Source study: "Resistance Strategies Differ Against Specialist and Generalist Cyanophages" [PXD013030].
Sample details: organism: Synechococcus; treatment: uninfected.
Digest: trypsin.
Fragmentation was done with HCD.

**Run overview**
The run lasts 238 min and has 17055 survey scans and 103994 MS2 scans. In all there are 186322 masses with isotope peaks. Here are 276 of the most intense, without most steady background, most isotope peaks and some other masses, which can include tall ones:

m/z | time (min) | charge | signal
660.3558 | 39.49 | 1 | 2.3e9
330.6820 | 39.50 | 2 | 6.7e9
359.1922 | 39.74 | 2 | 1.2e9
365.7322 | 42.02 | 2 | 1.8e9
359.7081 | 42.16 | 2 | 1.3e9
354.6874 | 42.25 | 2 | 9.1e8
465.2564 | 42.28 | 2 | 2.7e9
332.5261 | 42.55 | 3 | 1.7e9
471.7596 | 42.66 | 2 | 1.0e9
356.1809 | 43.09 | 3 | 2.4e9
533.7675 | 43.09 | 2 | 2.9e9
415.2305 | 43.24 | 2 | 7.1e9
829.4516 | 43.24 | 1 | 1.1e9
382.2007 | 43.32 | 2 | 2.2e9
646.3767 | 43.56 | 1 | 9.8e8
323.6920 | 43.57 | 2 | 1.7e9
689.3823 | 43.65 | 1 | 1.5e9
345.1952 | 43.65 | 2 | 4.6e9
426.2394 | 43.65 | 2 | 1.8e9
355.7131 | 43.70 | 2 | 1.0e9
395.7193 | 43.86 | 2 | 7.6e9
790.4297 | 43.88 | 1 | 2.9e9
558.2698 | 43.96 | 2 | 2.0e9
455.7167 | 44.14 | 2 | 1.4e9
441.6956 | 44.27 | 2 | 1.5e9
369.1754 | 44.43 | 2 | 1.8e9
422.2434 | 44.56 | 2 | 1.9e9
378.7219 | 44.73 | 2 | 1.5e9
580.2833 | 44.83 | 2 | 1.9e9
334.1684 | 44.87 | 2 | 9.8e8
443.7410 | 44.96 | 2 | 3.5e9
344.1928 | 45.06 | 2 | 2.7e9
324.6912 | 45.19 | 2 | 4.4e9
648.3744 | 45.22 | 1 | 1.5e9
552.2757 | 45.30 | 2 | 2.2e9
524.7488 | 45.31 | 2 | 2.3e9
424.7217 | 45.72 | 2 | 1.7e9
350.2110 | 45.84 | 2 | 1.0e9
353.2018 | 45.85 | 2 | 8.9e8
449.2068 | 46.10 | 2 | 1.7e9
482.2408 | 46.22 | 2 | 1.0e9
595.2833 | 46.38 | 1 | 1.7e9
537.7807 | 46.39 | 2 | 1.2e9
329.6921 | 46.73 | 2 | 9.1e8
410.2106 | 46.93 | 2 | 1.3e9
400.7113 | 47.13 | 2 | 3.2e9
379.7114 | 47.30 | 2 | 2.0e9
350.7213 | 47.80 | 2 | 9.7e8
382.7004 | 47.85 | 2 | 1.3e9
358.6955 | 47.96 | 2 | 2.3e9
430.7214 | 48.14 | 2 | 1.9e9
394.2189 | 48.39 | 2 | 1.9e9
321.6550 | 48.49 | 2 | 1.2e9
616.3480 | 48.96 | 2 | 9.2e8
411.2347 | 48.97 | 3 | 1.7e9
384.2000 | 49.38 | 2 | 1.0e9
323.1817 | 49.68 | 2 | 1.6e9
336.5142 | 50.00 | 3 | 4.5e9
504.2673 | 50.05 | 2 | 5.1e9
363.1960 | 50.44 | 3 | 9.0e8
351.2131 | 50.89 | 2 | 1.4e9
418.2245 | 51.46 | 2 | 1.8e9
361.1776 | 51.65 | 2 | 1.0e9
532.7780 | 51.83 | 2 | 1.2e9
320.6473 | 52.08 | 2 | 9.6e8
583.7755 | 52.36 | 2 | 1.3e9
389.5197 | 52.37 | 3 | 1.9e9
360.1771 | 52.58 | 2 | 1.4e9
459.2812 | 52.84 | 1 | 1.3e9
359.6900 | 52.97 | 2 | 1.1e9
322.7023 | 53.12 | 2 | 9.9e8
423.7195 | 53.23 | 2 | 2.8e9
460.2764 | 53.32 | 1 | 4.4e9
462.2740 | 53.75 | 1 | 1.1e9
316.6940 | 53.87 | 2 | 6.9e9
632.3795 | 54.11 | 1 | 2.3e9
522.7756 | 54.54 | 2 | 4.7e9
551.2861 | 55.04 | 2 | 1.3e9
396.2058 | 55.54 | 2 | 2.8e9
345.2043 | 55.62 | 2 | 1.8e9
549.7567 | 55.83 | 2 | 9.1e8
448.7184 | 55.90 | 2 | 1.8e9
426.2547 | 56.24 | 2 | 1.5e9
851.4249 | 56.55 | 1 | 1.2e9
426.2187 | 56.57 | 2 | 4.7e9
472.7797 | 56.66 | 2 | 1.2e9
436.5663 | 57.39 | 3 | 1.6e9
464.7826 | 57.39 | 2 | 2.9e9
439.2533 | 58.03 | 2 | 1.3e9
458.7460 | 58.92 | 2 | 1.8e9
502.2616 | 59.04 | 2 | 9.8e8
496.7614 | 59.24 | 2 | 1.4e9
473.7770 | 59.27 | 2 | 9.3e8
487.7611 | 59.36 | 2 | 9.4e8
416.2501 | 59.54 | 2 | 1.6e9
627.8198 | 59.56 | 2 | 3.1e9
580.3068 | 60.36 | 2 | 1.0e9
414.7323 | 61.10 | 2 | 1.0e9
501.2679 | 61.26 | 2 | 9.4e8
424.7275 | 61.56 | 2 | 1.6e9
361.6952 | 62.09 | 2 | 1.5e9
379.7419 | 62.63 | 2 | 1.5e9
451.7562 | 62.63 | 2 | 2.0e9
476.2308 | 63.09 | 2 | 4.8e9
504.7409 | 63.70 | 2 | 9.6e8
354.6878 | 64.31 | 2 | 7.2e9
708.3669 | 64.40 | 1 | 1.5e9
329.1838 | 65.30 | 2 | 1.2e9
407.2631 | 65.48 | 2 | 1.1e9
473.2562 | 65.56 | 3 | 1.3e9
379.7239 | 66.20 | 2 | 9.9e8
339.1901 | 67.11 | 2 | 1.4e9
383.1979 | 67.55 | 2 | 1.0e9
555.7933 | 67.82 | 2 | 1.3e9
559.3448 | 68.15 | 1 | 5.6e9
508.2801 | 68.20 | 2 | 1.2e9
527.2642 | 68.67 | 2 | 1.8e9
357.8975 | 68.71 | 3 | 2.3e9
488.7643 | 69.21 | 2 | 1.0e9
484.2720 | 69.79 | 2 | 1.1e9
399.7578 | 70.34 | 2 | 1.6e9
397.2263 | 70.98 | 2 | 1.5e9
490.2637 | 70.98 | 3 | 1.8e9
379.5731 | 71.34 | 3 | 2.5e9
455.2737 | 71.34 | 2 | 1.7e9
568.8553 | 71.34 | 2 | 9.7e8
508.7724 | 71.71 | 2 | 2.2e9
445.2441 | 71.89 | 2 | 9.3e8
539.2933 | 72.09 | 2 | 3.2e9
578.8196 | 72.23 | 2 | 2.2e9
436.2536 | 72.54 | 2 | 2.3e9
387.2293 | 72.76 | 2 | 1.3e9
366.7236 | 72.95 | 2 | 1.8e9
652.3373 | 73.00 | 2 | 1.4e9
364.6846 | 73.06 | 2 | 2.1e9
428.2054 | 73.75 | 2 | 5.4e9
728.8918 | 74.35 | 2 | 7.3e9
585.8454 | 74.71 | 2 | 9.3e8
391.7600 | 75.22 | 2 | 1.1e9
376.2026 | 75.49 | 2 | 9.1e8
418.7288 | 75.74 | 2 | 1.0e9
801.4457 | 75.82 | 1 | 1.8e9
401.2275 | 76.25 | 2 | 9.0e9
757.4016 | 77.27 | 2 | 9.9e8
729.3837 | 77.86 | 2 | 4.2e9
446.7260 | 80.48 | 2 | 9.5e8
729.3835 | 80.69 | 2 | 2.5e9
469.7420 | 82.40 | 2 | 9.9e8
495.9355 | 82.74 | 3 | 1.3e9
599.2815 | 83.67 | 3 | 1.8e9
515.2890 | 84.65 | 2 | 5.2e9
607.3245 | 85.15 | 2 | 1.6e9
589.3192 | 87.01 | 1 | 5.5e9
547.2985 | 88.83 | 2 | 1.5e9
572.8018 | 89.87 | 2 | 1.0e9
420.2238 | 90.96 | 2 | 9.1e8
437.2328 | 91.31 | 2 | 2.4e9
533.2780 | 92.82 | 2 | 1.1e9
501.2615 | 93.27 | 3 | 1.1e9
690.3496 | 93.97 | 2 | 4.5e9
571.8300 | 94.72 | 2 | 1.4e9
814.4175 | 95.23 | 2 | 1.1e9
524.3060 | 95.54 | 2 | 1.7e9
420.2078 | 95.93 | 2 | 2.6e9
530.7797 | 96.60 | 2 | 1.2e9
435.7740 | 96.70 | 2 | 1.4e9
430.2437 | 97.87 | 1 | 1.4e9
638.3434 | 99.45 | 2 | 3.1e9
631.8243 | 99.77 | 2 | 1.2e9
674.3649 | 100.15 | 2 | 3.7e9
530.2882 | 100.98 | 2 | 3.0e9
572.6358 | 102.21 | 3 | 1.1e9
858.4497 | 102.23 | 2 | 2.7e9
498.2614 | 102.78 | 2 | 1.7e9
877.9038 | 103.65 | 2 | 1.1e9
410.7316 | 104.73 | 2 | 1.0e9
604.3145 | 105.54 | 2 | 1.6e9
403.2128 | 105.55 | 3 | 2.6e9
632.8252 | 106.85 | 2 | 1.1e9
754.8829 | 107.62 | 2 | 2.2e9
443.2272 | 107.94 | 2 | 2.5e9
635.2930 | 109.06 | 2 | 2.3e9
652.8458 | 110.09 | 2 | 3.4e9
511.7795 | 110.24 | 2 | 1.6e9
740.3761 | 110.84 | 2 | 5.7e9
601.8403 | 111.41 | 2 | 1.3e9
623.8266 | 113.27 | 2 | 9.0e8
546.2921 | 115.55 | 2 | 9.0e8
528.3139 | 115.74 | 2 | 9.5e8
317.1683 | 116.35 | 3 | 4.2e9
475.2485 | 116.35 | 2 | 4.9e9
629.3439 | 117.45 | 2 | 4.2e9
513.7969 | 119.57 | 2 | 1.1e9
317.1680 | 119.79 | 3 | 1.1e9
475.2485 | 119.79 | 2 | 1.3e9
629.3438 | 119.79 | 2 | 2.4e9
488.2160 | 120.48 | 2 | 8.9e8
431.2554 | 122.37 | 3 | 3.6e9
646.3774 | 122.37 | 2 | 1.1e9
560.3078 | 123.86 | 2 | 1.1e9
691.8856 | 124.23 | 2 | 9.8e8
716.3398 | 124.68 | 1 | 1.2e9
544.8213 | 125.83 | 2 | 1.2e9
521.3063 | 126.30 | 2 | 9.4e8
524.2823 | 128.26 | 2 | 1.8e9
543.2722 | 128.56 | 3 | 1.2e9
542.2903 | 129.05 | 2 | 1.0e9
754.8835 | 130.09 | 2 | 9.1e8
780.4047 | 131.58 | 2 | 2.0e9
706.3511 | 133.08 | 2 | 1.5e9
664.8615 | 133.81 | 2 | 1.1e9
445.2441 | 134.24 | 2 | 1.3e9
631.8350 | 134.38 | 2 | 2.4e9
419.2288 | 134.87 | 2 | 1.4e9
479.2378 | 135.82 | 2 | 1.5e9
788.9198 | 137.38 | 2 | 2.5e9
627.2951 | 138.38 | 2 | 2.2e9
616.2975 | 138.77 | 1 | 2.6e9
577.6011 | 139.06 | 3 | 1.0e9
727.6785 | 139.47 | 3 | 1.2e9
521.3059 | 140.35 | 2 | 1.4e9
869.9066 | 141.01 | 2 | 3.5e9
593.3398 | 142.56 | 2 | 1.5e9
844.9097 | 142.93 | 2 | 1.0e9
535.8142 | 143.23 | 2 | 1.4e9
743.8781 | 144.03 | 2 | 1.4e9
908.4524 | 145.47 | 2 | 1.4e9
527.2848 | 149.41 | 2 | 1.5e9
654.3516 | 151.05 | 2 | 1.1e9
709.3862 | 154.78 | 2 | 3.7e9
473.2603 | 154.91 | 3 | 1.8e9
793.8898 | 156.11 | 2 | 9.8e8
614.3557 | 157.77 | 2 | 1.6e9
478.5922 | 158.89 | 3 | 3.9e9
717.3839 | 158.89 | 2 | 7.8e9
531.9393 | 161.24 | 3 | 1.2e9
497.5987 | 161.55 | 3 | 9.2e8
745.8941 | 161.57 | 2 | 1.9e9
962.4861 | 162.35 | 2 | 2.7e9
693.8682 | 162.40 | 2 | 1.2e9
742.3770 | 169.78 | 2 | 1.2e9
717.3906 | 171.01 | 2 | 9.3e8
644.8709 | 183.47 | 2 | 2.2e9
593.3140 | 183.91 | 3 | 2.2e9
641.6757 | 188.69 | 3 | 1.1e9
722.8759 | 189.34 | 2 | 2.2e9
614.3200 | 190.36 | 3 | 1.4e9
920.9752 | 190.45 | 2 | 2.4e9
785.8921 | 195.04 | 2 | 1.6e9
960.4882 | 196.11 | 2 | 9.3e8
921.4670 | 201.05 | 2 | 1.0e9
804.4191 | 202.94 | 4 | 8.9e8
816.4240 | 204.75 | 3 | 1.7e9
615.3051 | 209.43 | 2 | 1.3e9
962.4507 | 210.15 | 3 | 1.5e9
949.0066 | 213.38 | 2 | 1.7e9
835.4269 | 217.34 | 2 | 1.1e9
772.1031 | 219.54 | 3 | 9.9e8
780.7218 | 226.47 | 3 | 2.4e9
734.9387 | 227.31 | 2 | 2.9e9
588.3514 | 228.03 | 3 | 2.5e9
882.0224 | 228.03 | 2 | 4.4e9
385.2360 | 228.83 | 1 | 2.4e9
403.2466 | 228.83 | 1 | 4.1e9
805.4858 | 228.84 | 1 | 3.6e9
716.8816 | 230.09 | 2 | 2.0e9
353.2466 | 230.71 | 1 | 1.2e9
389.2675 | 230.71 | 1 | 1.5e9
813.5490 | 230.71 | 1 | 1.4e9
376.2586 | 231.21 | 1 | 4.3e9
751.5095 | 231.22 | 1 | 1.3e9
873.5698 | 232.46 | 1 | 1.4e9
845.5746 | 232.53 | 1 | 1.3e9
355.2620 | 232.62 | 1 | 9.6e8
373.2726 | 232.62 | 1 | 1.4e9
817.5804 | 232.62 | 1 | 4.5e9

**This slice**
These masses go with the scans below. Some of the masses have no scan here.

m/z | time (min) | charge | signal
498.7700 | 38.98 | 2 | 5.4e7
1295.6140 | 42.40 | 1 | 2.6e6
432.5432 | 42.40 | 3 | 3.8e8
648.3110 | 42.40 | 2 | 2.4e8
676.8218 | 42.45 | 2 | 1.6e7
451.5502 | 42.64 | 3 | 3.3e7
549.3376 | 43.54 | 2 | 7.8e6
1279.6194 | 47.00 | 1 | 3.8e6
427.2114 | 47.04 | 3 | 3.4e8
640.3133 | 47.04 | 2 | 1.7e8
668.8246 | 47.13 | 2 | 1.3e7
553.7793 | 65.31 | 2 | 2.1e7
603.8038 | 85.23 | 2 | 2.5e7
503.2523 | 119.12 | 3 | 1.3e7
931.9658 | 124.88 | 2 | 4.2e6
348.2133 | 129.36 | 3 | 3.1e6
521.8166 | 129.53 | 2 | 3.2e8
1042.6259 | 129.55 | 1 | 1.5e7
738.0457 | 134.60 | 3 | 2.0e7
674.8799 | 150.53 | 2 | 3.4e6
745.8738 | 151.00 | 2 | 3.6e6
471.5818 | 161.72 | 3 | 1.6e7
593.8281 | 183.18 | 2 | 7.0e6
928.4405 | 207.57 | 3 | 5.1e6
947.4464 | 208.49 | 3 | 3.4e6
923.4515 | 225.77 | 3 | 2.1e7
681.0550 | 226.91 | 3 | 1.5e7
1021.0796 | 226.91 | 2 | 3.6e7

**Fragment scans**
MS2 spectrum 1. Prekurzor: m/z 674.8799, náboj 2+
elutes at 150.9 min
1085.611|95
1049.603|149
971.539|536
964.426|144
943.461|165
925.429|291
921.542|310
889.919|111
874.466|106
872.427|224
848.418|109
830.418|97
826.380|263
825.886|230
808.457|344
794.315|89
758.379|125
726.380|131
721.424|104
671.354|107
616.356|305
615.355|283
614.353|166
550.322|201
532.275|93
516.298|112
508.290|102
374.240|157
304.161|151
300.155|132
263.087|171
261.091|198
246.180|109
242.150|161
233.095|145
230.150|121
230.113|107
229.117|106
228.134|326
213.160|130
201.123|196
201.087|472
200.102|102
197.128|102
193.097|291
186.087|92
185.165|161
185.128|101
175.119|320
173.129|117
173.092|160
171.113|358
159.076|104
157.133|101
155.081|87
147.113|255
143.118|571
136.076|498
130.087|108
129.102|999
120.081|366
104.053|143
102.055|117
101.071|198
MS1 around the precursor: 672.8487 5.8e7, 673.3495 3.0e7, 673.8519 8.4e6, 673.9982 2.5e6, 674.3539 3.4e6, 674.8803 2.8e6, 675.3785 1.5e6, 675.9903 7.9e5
Identified fragments: 129.102 y1-H2O, 136.076 imm(Y), 201.087 b2, 808.457 y8, 228.134 int. GVA, 921.542 y9, 147.113 y1, 101.071 imm(Q), 201.123 y2-NH3, 242.150 int. AIG, 173.092 a2, 374.240 y4, 1049.603 y10, 300.155 b3, 102.055 imm(E), 516.298 y10-H2O++, 130.087 y1-NH3, 721.424 y7
Proposed sequence: AEVQLSYAIGVAK
Estimated confidence: 99%

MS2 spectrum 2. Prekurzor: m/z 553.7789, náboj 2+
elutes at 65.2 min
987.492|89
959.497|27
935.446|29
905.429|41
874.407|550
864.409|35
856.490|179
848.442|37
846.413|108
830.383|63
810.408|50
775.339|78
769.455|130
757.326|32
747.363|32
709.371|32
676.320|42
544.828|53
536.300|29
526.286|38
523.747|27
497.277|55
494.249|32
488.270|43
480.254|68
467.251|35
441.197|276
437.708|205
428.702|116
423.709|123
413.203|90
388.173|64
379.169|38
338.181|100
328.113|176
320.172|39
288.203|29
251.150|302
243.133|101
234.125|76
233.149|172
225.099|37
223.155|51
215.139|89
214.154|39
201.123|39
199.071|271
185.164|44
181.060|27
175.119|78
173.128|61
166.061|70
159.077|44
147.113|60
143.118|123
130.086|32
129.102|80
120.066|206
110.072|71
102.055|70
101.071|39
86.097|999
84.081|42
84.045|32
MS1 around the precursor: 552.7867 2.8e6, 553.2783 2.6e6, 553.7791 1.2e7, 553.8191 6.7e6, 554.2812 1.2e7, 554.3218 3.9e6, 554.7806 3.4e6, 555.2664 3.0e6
Identified fragments: 86.097 imm(L/I), 874.407 b8, 120.066 y1, 437.708 b8++, 233.149 y2, 428.702 b8-H2O++, 846.413 a8, 987.492 b9, 215.139 y2-H2O, 775.339 b7, 102.055 y1-H2O, 388.173 b7++, 173.128 int. TV-CO, 810.408 b8-CH4SO, 159.077 b2, 201.123 int. TV, 379.169 b7-H2O++, 757.326 b7-H2O, 494.249 b9++, 959.497 a9
Proposed sequence: TGM(ox)DRPTVIT
Estimated confidence: 90%

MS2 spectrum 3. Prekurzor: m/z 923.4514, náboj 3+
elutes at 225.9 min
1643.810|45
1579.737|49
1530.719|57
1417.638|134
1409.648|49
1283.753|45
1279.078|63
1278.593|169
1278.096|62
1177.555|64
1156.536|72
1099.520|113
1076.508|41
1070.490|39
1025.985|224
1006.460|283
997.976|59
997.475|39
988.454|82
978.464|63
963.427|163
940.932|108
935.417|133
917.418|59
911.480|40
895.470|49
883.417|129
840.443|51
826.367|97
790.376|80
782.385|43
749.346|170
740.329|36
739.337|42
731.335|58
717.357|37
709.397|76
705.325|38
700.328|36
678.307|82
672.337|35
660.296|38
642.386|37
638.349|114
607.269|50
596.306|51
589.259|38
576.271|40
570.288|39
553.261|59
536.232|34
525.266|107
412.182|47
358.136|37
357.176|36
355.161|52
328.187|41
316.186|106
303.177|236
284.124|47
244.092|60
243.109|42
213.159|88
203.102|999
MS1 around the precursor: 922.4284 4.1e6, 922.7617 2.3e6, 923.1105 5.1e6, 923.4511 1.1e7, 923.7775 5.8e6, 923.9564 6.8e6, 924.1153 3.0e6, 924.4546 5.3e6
Identified fragments: 303.177 y2, 1025.985 y18++, 1278.593 y11, 963.427 y8, 883.417 y15++, 1099.520 y19++, 940.932 y16++, 316.186 int. TTI, 826.367 y7, 213.159 b2, 988.454 y17-H2O++, 790.376 y14++, 1156.536 y20++, 1177.555 y10, 1278.096 y22++, 553.261 b5-NH3, 997.976 y17++ iso1, 1409.648 y12, 1579.737 y14, 739.337 y6, 1076.508 y9, 328.187 b3, 576.271 y5, 570.288 b5, 997.475 y17++, 705.325 y12++, 717.357 b6, 358.136 int. DQN, 357.176 int. LDQ, 700.328 b6-NH3
Proposed sequence: VLDQNFGLDWGLMTTIHSYTGDQR isolated at M+1
Estimated confidence: 90%

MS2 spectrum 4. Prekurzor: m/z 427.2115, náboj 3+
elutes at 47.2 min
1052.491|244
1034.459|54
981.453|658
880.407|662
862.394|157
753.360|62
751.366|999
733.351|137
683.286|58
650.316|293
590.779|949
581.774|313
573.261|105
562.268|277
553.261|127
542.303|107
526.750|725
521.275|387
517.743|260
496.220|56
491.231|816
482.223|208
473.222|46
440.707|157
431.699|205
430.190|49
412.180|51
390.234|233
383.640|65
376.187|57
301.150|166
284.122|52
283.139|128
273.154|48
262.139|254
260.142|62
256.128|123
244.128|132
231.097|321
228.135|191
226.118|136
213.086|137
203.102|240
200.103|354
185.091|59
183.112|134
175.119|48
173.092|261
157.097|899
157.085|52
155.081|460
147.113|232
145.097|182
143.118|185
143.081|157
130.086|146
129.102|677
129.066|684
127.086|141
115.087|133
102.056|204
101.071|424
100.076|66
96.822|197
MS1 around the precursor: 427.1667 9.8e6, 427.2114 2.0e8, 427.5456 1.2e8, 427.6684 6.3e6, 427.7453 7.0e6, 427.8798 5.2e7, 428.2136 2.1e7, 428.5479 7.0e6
Identified fragments: 751.366 y6, 590.779 y11++, 157.097 b2, 491.231 y8++, 526.750 y9++, 129.066 int. GA, 129.102 a2, 880.407 y7, 981.453 y8, 155.081 int. AT-H2O, 101.071 int. GA-CO, 521.275 y4, 200.103 int. GAA, 231.097 int. TE, 581.774 y11-H2O++, 650.316 y5, 562.268 y10++, 173.092 int. AT, 517.743 y9-H2O++, 262.139 y2, 1052.491 y9, 203.102 int. TE-CO, 390.234 y3, 147.113 y1, 482.223 y8-H2O++, 431.699 y7-H2O++, 102.056 imm(E), 228.135 b3, 145.097 int. AT-CO, 301.150 int. GAAT, 862.394 y7-H2O, 440.707 y7++, 143.081 int. AA, 130.086 y1-NH3, 213.086 int. TE-H2O, 733.351 y6-H2O, 115.087 int. AA-CO, 244.128 y2-H2O, 553.261 y10-H2O++, 260.142 int. MK, 376.187 y6++
Proposed sequence: VGAATETEMKDK
Estimated confidence: 99%

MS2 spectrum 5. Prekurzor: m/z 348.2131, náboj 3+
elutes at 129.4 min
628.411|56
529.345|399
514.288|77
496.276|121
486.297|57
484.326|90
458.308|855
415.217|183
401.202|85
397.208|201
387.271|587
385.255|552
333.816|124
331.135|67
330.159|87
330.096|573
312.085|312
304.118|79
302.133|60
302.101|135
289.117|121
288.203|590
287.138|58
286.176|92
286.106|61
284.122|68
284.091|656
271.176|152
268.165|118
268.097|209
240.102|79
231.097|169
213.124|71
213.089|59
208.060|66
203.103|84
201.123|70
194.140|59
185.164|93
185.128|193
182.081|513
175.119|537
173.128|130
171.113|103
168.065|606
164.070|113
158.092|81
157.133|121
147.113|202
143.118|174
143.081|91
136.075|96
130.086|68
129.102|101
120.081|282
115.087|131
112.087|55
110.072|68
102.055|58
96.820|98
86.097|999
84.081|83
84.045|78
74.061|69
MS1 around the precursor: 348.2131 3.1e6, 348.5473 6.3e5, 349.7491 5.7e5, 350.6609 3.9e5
Identified fragments: 86.097 imm(L/I), 458.308 y4, 288.203 y2, 387.271 y3, 175.119 y1, 529.345 y5, 397.208 b4-H2O, 185.128 b2, 415.217 b4, 143.118 int. VA-CO, 231.097 int. TE, 271.176 y2-NH3, 115.087 int. AA-CO, 157.133 a2, 496.276 b5-H2O, 268.165 b3-H2O, 171.113 int. VA, 286.176 b3, 143.081 int. AA, 401.202 int. ATEV, 203.103 int. TE-CO, 158.092 y1-NH3, 84.045 imm(E-H2O), 514.288 b5, 74.061 imm(T), 284.122 int. ATE-H2O, 302.133 int. ATE, 213.089 int. TE-H2O, 194.140 y3++, 102.055 imm(E), 628.411 y6, 112.087 imm(R-NH3)
Proposed sequence: LATEVAAVLR
Estimated confidence: 99%

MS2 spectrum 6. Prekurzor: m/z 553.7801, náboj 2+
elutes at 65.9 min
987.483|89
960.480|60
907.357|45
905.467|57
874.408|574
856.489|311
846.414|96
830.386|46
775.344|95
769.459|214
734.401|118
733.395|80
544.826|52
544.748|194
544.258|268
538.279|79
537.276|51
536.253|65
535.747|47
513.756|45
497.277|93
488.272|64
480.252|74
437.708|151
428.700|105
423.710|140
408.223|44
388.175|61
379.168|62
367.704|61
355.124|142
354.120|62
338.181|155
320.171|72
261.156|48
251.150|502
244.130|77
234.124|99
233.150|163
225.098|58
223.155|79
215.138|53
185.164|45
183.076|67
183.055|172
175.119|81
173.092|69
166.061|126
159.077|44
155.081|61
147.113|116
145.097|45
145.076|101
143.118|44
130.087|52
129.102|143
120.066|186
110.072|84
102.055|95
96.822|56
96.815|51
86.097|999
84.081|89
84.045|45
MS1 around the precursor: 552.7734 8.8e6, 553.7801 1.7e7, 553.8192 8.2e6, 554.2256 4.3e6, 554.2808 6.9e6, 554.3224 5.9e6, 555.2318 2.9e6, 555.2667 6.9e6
The same precursor as scan 2. Shared peaks include that scan's b2, b7, b7++, b8, b8++, b9, y1 and y2.
Identified fragments: 86.097 imm(L/I), 874.408 b8, 120.066 y1, 233.150 y2, 437.708 b8++, 428.700 b8-H2O++, 846.414 a8, 775.344 b7, 102.055 y1-H2O, 987.483 b9, 379.168 b7-H2O++, 388.175 b7++, 215.138 y2-H2O, 159.077 b2
Proposed sequence: TGM(ox)DRPTVIT
Estimated confidence: 90%

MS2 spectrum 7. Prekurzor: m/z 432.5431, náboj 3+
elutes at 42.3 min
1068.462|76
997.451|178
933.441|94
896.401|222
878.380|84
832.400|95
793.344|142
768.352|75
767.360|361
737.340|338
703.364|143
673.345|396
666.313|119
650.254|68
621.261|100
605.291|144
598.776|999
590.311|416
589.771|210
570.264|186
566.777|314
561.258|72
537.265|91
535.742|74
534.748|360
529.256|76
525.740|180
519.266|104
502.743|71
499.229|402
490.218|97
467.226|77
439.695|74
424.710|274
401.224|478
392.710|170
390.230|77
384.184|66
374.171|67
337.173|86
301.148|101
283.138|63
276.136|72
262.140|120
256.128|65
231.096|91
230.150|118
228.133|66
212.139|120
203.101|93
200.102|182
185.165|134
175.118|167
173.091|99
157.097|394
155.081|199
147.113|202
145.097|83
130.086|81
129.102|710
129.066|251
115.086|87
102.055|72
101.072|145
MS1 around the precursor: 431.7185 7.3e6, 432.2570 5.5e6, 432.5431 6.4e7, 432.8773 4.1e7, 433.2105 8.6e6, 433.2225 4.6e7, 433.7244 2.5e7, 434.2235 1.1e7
Relative to scan 4, this peptide measures about 15.99 Da heavier. Recurring here: that scan's b2, b3, y1, y2 and y3. Shifted by that mass, divided by the ion's charge: that scan's y4 to 537.265, y5 to 666.313, y6 to 767.360, y6++ to 384.184, y7 to 896.401.
Identified fragments: 598.776 y11++, 129.102 a2, 499.229 y8++, 157.097 b2, 767.360 y6, 534.748 y9++, 566.777 y11-CH4SO++, 129.066 int. GA, 896.401 y7, 589.771 y11-H2O++, 147.113 y1, 155.081 int. AT-H2O, 570.264 y10++, 200.102 int. GAA, 525.740 y9-H2O++, 997.451 y8, 101.072 int. GA-CO, 703.364 y6-CH4SO, 262.140 y2, 666.313 y5, 301.148 int. GAAT, 173.091 int. AT, 832.400 y7-CH4SO, 203.101 int. TE-CO, 231.096 int. TE, 537.265 y4, 145.097 int. AT-CO, 130.086 y1-NH3, 467.226 y8-CH4SO++, 390.230 y3, 529.256 b6, 439.695 y7-H2O++, 561.258 y10-H2O++, 276.136 int. M(ox)K, 102.055 imm(E), 384.184 y6++, 228.133 b3
Proposed sequence: VGAATETEM(ox)KDK
Estimated confidence: 99%

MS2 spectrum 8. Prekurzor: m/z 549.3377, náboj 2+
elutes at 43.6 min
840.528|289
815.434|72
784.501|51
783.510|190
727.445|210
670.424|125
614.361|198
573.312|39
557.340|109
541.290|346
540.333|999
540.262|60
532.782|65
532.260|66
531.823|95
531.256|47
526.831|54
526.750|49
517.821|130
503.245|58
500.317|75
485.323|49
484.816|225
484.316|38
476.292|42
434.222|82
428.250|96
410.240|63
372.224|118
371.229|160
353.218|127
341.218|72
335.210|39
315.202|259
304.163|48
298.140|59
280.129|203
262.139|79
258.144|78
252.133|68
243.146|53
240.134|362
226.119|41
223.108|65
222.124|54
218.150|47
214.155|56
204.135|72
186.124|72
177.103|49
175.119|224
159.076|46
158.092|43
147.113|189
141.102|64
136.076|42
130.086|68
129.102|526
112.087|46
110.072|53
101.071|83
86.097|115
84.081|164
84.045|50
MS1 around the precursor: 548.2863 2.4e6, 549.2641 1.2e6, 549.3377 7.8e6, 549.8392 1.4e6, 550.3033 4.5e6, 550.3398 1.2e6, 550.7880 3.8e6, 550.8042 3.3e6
Identified fragments: 540.333 p-H2O++, 129.102 y1-H2O, 240.134 b2-H2O, 840.528 y7, 315.202 y3, 484.816 y8++, 727.445 y6, 614.361 y5, 147.113 y1, 84.081 imm(K-NH3), 371.229 b3, 353.218 b3-H2O, 86.097 imm(L/I), 258.144 b2, 500.317 y4, 341.218 int. LIN, 130.086 y1-NH3, 84.045 imm(E-H2O), 218.150 y2, 484.316 b4
Proposed sequence: EKLINK(cam)PAK
Estimated confidence: 75%

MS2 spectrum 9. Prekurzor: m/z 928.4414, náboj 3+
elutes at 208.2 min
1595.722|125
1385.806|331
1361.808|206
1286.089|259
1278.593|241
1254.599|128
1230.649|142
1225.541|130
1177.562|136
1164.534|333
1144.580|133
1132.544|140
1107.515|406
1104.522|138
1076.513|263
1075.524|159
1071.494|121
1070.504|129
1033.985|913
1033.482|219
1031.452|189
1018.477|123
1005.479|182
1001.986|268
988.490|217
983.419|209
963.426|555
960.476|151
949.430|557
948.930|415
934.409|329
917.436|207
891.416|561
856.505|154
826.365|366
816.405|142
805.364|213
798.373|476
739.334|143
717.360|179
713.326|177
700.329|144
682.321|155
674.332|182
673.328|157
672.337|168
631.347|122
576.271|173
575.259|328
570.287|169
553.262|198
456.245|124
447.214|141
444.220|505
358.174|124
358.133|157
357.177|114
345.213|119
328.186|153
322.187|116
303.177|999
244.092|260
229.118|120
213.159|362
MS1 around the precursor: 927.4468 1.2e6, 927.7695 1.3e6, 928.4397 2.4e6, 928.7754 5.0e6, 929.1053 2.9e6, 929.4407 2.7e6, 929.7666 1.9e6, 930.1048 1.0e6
Identified fragments: 303.177 y2, 1033.985 y18++, 891.416 y15++, 949.430 y16++ iso1, 963.426 y8, 798.373 y14++, 948.930 y16++, 1107.515 y19++, 826.365 y7, 213.159 b2, 1164.534 y20++, 1001.986 y18-CH4SO++, 1076.513 y9, 244.092 int. DQ, 1286.089 y22++, 1278.593 y11, 553.262 b5-NH3, 1005.479 y17++, 717.360 b6, 713.326 y12++, 576.271 y5, 570.287 b5, 358.133 int. DQN, 328.186 b3, 700.329 b6-NH3, 739.334 y6, 1132.544 y20-CH4SO++, 1104.522 b19++, 1177.562 y10, 1595.722 y14, 456.245 b4, 229.118 int. LD, 357.177 int. LDQ
Proposed sequence: VLDQNFGLDWGLM(ox)TTIHSYTGDQR
Estimated confidence: 99%

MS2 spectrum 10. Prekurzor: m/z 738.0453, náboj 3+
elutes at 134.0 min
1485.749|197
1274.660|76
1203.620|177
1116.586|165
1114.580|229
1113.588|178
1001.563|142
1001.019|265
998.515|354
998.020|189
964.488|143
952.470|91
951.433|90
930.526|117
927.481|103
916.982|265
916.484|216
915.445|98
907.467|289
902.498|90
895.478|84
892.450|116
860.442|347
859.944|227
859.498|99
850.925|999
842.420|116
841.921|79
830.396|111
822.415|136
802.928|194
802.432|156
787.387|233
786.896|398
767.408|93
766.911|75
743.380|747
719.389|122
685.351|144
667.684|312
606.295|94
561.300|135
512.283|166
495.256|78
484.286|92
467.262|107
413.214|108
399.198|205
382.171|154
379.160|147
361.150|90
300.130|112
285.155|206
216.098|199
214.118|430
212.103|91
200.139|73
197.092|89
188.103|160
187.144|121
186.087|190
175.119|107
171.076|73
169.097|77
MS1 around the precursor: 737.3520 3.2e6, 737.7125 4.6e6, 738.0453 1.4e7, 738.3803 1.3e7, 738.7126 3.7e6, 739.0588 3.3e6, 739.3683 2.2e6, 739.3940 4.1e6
Identified fragments: 850.925 y17++, 743.380 y14++, 214.118 b2, 786.896 y15++, 907.467 y18++, 285.155 b3, 399.198 b4, 216.098 int. GAS, 1485.749 y14, 186.087 int. NA, 1203.620 y11, 512.283 b5, 1116.586 y10, 382.171 b4-NH3, 964.488 y19++, 1001.563 y9, 822.415 y16++, 930.526 y8, 842.420 y17-NH3++, 300.130 int. NAN, 413.214 int. NANI, 484.286 a5, 212.103 int. PN, 197.092 b2-NH3, 841.921 y17-H2O++, 495.256 b5-NH3, 1274.660 y12
Proposed sequence: VNANIGASPNASDAAEEVNKLK
Estimated confidence: 99%

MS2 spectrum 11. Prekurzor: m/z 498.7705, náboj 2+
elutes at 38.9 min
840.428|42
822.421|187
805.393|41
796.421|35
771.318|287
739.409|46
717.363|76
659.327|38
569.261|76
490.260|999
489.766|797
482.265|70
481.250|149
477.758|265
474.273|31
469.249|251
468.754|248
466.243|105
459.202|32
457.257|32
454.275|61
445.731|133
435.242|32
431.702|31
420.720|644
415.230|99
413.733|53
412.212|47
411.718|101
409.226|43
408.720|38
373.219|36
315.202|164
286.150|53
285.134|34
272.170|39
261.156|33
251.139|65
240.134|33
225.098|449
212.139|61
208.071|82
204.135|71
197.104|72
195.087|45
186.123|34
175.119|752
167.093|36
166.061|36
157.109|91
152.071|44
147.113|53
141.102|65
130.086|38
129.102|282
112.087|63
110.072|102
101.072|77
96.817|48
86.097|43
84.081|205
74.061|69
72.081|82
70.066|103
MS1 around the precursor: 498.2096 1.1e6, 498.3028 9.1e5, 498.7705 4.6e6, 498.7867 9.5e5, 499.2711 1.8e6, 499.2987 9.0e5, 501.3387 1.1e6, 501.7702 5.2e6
Identified fragments: 490.260 p-NH3++, 489.766 p-H2O++, 175.119 y1, 420.720 y7++, 822.421 b7, 70.066 imm(P), 411.718 b7++, 157.109 y1-H2O, 112.087 imm(R-NH3), 286.150 b2, 412.212 y7-NH3++, 840.428 y7, 805.393 b7-NH3
Proposed sequence: REGRPPER
Estimated confidence: 60%

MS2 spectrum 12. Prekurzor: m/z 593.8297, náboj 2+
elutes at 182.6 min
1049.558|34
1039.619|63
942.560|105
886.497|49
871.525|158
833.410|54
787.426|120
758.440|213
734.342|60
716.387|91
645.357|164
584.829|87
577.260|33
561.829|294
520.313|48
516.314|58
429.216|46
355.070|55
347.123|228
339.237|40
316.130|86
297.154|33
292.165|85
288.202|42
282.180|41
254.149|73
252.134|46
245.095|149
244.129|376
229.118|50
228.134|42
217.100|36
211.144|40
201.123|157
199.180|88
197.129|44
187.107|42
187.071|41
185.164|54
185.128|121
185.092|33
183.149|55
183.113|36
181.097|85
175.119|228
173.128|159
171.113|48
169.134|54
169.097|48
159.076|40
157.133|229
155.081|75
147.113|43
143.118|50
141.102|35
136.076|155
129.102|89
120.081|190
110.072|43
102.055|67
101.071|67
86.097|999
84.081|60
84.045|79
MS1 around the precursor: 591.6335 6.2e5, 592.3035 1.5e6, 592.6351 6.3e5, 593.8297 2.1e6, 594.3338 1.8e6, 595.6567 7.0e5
Identified fragments: 86.097 imm(L/I), 561.829 p-CH4SO++, 175.119 y1, 758.440 y6, 645.357 y5, 871.525 y7, 245.095 b2, 942.560 y8, 584.829 p-H2O++, 316.130 b3, 181.097 b2-CH4SO, 84.045 imm(E-H2O), 102.055 imm(E), 1039.619 y9, 516.314 y4, 520.313 y9++, 429.216 b4, 252.134 b3-CH4SO, 282.180 int. PAL, 217.100 a2
Proposed sequence: M(ox)PALLEVLER
Estimated confidence: 99%

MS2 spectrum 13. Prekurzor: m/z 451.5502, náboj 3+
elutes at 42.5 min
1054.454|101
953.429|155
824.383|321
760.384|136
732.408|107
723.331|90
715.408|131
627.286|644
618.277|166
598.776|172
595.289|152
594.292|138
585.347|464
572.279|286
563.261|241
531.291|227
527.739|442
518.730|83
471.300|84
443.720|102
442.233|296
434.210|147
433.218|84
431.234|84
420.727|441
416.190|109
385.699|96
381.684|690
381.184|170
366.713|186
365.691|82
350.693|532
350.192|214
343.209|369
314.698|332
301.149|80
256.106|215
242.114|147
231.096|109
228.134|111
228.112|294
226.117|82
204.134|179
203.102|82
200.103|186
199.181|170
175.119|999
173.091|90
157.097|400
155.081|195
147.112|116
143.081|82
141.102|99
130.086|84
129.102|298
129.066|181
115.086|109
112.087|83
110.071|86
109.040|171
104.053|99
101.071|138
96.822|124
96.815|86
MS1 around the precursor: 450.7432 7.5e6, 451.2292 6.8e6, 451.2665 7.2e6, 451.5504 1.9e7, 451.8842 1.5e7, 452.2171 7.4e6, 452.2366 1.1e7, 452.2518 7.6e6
Compared with scan 7, the neutral mass is about 57.02 Da heavier. The peaks in common include that scan's b2, b3 and y1. Shifted by that mass, divided by the ion's charge: scan 7's y4 to 594.292, y5 to 723.331, y6 to 824.383, y7 to 953.429, y8++ to 527.739.
Identified fragments: 627.286 y11++, 527.739 y8++, 157.097 b2, 824.383 y6, 129.102 a2, 563.261 y9++, 200.103 int. GAA, 598.776 y10++, 618.277 y11-H2O++, 953.429 y7, 595.289 y11-CH4SO++, 594.292 y4, 760.384 y6-CH4SO, 147.112 y1, 228.134 b3, 104.053 imm(M), 723.331 y5, 130.086 y1-NH3, 518.730 y8-H2O++, 301.149 y2-H2O
Proposed sequence: VGAATETEM(ox)KD(cam)K
Estimated confidence: 50%
Lower-ranked matches: VGAATETEM(ox)K(cam)DK (confidence 25%)

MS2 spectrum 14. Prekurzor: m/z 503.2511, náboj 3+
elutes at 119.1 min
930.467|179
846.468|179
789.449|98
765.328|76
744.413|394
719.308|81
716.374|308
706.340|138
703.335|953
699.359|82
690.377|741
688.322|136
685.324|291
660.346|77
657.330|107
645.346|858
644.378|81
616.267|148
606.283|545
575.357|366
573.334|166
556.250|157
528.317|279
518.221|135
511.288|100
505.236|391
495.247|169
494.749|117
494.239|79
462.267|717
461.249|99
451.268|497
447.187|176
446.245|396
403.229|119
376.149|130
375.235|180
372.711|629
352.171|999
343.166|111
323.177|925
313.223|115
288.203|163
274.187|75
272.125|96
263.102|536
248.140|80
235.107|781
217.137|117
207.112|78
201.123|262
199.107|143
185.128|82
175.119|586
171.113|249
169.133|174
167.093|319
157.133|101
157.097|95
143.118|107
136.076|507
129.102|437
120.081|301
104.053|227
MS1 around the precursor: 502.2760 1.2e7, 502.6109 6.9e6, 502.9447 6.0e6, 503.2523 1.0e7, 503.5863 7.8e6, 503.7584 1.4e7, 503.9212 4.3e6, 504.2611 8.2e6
Identified fragments: no ion series assigned
Proposed sequence: none found

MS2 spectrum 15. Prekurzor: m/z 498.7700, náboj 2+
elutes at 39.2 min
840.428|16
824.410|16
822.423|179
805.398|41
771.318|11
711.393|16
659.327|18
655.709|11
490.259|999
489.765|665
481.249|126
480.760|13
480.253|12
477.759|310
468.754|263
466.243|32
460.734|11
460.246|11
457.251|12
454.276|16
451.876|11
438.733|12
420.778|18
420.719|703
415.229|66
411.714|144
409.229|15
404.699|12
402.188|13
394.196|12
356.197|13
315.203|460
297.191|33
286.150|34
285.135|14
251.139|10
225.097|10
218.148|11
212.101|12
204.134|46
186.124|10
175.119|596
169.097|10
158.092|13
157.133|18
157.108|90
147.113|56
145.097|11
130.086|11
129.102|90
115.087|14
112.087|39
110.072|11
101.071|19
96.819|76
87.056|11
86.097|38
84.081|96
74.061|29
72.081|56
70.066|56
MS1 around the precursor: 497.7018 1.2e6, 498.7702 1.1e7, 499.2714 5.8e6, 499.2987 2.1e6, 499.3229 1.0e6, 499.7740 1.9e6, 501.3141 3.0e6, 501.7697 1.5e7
Identified fragments: 490.259 p-NH3++, 420.719 y7++, 489.765 p-H2O++, 175.119 y1, 822.423 b7, 411.714 b7++, 157.108 y1-H2O, 70.066 imm(P), 805.398 b7-NH3, 112.087 imm(R-NH3), 286.150 b2, 711.393 y6, 840.428 y7, 356.197 y6++, 158.092 y1-NH3, 480.253 y4-H2O
Proposed sequence: REGRPPER
Estimated confidence: 55%

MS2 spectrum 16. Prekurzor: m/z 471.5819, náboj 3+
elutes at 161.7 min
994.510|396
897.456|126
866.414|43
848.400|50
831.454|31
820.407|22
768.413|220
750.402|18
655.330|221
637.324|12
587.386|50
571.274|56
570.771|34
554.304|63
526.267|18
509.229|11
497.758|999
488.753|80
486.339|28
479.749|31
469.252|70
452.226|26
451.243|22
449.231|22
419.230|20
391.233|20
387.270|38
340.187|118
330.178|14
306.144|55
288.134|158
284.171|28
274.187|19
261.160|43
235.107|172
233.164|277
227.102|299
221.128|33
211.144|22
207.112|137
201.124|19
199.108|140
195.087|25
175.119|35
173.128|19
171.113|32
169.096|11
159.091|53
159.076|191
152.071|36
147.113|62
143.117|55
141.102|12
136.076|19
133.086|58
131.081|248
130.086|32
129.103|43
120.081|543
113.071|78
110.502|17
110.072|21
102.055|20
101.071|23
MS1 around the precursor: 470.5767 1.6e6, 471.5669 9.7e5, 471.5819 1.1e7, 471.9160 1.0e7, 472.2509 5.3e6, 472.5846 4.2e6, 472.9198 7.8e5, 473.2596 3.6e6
Identified fragments: 497.758 y8++, 120.081 imm(F), 994.510 y8, 227.102 int. PE, 233.164 int. FI-CO, 131.081 a2, 655.330 y5, 768.413 y6, 159.076 b2, 235.107 int. SF, 288.134 b3-H2O, 199.108 int. PE-CO, 207.112 int. SF-CO, 897.456 y7, 340.187 int. IPE, 488.753 y8-H2O++, 469.252 y4, 554.304 y9++, 147.113 y1, 306.144 b3, 159.091 imm(W), 129.103 y1-H2O, 261.160 int. FI, 130.086 y1-NH3, 284.171 y2, 452.226 y4-NH3, 195.087 int. GH, 101.071 imm(Q), 449.231 y7++, 211.144 int. IP, 451.243 y4-H2O, 110.072 imm(H), 391.233 a4, 419.230 b4, 102.055 imm(E), 526.267 int. PEIW
Proposed sequence: ASFIPEIWQGHK
Estimated confidence: 99%

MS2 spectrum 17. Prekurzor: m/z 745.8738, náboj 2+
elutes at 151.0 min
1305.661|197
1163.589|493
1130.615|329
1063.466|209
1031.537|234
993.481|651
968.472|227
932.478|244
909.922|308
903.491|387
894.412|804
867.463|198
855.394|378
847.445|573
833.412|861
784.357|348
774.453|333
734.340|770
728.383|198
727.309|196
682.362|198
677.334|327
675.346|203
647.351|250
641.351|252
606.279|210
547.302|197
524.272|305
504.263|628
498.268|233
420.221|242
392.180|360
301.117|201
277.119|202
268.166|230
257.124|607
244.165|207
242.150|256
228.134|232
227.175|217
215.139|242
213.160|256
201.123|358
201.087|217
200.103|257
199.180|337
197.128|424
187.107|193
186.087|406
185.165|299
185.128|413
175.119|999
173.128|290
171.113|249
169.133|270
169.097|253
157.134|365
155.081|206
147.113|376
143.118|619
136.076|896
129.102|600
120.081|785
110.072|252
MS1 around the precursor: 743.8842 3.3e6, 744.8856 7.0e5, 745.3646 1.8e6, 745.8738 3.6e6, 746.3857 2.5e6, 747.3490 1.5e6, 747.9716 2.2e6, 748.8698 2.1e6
Identified fragments: 175.119 y1, 894.412 y7, 120.081 imm(F), 993.481 y8, 504.263 y4, 257.124 b3, 1163.589 y10, 186.087 b2, 200.103 int. AAG, 242.150 int. AGL, 498.268 b6, 1305.661 y12
Proposed sequence: GQAAGLVFQDPMTR
Estimated confidence: 99%

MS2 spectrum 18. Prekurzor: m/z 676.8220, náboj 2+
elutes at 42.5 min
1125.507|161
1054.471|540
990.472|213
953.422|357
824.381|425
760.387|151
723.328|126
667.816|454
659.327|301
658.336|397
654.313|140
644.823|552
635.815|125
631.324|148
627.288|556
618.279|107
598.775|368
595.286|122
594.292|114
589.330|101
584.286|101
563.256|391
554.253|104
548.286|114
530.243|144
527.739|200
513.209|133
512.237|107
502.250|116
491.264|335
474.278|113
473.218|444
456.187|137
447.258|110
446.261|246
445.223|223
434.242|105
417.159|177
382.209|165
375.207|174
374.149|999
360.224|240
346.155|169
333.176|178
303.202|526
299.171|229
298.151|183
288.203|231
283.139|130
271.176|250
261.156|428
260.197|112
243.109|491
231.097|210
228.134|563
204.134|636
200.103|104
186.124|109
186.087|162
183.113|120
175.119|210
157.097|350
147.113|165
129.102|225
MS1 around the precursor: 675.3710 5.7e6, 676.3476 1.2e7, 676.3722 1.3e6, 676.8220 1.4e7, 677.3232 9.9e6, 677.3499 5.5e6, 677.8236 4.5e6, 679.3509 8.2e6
Identified fragments: 228.134 b3, 627.288 y11++, 644.823 p-CH4SO++, 1054.471 y8, 667.816 p-H2O++, 824.381 y6, 563.256 y9++, 598.775 y10++, 953.422 y7, 157.097 b2, 271.176 a4, 299.171 b4, 129.102 a2, 990.472 y8-CH4SO, 527.739 y8++, 147.113 y1, 382.209 b5-H2O, 1125.507 y9, 760.387 y6-CH4SO, 723.328 y5, 595.286 y11-CH4SO++, 594.292 y4, 447.258 y3, 618.279 y11-H2O++, 200.103 int. GAA, 554.253 y9-H2O++
Proposed sequence: VGAATETEM(ox)K(cam)DK
Estimated confidence: 45%
Lower-ranked matches: VGAATETEM(ox)KD(cam)K (confidence 20%); VGAATETEM(ox)KDK(cam) (confidence 10%)

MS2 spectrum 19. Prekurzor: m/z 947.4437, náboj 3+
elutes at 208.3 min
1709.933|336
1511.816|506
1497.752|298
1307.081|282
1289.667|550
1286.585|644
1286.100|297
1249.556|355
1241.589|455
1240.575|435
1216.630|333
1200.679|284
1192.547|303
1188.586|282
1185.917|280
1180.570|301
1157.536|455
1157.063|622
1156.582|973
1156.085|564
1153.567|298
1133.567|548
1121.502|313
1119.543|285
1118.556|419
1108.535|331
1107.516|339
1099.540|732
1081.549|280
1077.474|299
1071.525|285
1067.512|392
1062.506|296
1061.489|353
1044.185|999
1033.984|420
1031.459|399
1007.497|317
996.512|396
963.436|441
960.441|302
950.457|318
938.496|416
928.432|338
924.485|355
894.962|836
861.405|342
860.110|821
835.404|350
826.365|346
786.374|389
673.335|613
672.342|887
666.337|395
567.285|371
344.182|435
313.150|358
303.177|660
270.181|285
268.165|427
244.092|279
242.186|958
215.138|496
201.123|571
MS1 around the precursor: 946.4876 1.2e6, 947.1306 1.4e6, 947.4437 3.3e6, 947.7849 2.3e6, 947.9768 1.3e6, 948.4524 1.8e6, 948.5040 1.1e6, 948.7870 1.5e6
Identified fragments: 242.186 a2, 303.177 y2, 963.436 y8, 1033.984 y18++, 826.365 y7, 1107.516 y19++, 270.181 b2
Proposed sequence: (cam)-VLDQNFGLDWGLM(ox)TTIHSYTGDQR
Estimated confidence: 30%

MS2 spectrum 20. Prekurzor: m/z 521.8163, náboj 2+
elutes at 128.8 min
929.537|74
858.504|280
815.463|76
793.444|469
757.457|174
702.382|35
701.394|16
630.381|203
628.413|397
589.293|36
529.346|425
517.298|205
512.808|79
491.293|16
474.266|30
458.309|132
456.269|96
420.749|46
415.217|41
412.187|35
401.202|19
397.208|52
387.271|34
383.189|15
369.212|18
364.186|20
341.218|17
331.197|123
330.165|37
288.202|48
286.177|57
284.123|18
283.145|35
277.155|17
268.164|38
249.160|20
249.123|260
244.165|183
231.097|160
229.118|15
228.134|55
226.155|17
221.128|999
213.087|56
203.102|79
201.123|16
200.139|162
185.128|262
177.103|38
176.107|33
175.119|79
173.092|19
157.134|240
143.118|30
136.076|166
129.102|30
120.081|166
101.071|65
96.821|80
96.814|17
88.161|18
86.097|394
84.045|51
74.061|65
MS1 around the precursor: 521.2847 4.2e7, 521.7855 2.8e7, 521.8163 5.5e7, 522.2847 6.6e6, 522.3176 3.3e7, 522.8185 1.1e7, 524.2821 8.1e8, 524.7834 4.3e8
Same neutral mass as scan 5, in a different charge state. Recurring here: scan 5's b3, b4, y1, y2, y3, y4, y5 and y6.
Identified fragments: 529.346 y5, 628.413 y6, 86.097 imm(L/I), 858.504 y8, 185.128 b2, 157.134 a2, 757.457 y7, 231.097 int. TE, 458.309 y4, 456.269 y9-H2O++, 203.102 int. TE-CO, 175.119 y1, 512.808 p-H2O++, 929.537 y9, 74.061 imm(T), 286.177 b3, 213.087 int. TE-H2O, 397.208 b4-H2O, 84.045 imm(E-H2O), 288.202 y2, 420.749 y8-H2O++, 415.217 b4, 268.164 b3-H2O, 330.165 int. TEV, 387.271 y3, 401.202 int. ATEV, 173.092 int. AT, 341.218 int. VAAV, 201.123 int. EV-CO, 229.118 int. EV
Proposed sequence: LATEVAAVLR
Estimated confidence: 99%
Further peaks fit a co-eluting peptide: TFYLSVSPK (2+), giving 244.165 y2, 249.123 b2, 331.197 y3, 412.187 b3, 517.298 y5, 630.381 y6, 793.444 y7

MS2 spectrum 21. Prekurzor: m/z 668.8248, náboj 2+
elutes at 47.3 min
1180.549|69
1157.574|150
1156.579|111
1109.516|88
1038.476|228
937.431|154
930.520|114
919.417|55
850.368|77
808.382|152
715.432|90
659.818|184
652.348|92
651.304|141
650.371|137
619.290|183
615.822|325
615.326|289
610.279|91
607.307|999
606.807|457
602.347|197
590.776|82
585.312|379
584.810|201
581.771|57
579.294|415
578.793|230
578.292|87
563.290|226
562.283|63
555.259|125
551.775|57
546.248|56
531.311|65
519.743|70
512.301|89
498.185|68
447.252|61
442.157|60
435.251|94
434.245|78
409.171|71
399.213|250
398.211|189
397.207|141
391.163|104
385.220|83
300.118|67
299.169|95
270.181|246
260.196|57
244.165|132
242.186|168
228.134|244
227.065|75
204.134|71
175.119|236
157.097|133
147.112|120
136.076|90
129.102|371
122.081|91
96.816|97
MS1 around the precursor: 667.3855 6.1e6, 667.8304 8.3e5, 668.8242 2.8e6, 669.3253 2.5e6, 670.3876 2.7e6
Identified fragments: 129.102 a2, 228.134 b3, 1038.476 y8, 659.818 p-H2O++, 619.290 y11++, 937.431 y7, 808.382 y6, 157.097 b2, 555.259 y9++, 147.112 y1, 299.169 b4, 610.279 y11-H2O++, 1109.516 y9, 578.292 y4, 590.776 y10++, 519.743 y8++, 1180.549 y10, 447.252 y3, 581.771 y10-H2O++, 546.248 y9-H2O++, 919.417 y7-H2O
Proposed sequence: VGAATETEMK(cam)DK
Estimated confidence: 45%
Lower-ranked matches: VGAATETEMKD(cam)K (confidence 25%)

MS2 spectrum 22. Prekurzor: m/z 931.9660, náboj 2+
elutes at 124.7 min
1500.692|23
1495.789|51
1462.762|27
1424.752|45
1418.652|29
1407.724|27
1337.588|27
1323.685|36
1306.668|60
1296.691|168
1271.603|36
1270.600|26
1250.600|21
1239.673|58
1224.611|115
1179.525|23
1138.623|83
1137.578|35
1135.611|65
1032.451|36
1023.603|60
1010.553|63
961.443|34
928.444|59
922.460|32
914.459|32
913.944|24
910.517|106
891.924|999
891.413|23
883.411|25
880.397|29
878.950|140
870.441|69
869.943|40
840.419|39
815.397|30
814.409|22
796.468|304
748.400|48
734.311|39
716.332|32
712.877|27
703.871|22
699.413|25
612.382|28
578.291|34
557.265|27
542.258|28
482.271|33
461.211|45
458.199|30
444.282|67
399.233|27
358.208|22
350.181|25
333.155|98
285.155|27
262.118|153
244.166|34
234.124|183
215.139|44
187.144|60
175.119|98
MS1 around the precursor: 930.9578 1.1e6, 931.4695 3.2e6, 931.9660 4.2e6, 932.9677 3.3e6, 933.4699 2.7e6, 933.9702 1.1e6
Identified fragments: 175.119 y1, 1135.611 y11, 1306.668 y13, 840.419 y8, 578.291 y6, 922.460 y9-NH3, 458.199 b5, 1462.762 y15, 557.265 b6
Proposed sequence: (cam)-SGAQGVGNPVVYVGSTTGR
Estimated confidence: 40%

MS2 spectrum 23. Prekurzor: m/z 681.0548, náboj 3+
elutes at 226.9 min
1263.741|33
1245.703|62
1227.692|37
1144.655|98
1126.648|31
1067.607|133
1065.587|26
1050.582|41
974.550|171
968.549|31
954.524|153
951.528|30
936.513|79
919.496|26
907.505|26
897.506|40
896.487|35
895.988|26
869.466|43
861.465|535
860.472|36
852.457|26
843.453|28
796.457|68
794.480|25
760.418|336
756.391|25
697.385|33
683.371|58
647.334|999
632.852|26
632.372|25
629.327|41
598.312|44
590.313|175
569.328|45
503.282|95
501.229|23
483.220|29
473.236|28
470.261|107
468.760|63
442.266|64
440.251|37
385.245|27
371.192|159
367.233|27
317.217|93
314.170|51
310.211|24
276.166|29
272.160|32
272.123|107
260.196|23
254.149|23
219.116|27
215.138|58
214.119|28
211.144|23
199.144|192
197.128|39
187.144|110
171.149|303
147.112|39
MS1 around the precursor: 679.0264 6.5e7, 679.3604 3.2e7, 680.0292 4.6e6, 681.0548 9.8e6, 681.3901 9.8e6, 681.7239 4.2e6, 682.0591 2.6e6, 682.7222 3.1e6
Identified fragments: 647.334 y7, 861.465 y9, 760.418 y8, 171.149 a2, 199.144 b2, 590.313 y6, 974.550 y10, 371.192 b4, 954.524 b10, 1067.607 b11, 187.144 int. LT-CO, 470.261 b5, 272.123 int. VDG, 1144.655 y12, 503.282 y5, 317.217 y3, 936.513 b10-H2O, 796.457 b8, 442.266 a5, 1245.703 y13, 215.138 int. LT, 683.371 b7, 314.170 b3, 569.328 b6, 629.327 y7-H2O, 1050.582 b11-NH3, 897.506 b9, 197.128 int. LT-H2O, 147.112 y1, 1227.692 y13-H2O, 272.160 int. LTG, 1126.648 y12-H2O, 214.119 int. VN, 843.453 y9-H2O, 385.245 int. LTGL, 260.196 y2, 254.149 int. LTG-H2O
Proposed sequence: VVDGVVNLTGLLTLGSGEGLK
Estimated confidence: 99%

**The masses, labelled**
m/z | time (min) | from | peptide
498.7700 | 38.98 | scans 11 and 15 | REGRPPER (uncertain)
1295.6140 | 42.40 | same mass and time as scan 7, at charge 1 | VGAATETEM(ox)KDK
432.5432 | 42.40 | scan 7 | VGAATETEM(ox)KDK
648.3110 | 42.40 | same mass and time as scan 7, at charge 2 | VGAATETEM(ox)KDK
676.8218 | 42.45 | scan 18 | VGAATETEM(ox)K(cam)DK (only a guess)
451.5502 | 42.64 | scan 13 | VGAATETEM(ox)KD(cam)K (uncertain)
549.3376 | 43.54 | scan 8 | EKLINK(cam)PAK (uncertain)
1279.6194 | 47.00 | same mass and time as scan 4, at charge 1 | VGAATETEMKDK
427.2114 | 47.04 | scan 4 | VGAATETEMKDK
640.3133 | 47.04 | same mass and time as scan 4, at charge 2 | VGAATETEMKDK
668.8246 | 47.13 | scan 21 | VGAATETEMK(cam)DK (only a guess)
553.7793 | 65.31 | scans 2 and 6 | TGM(ox)DRPTVIT
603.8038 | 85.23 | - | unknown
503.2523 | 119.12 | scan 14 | unknown
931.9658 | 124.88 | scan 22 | (cam)-SGAQGVGNPVVYVGSTTGR (only a guess)
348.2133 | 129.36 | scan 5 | LATEVAAVLR
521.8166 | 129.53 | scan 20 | LATEVAAVLR
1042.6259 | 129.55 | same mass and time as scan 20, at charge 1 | LATEVAAVLR
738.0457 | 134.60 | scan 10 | VNANIGASPNASDAAEEVNKLK
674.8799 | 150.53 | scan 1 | AEVQLSYAIGVAK
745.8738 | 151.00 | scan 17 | GQAAGLVFQDPMTR
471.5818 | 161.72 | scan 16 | ASFIPEIWQGHK
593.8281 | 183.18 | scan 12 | M(ox)PALLEVLER
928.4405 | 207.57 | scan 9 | VLDQNFGLDWGLM(ox)TTIHSYTGDQR
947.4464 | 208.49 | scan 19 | (cam)-VLDQNFGLDWGLM(ox)TTIHSYTGDQR (only a guess)
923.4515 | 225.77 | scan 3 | VLDQNFGLDWGLMTTIHSYTGDQR isolated at M+1
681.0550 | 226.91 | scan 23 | VVDGVVNLTGLLTLGSGEGLK
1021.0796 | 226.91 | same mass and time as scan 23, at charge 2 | VVDGVVNLTGLLTLGSGEGLK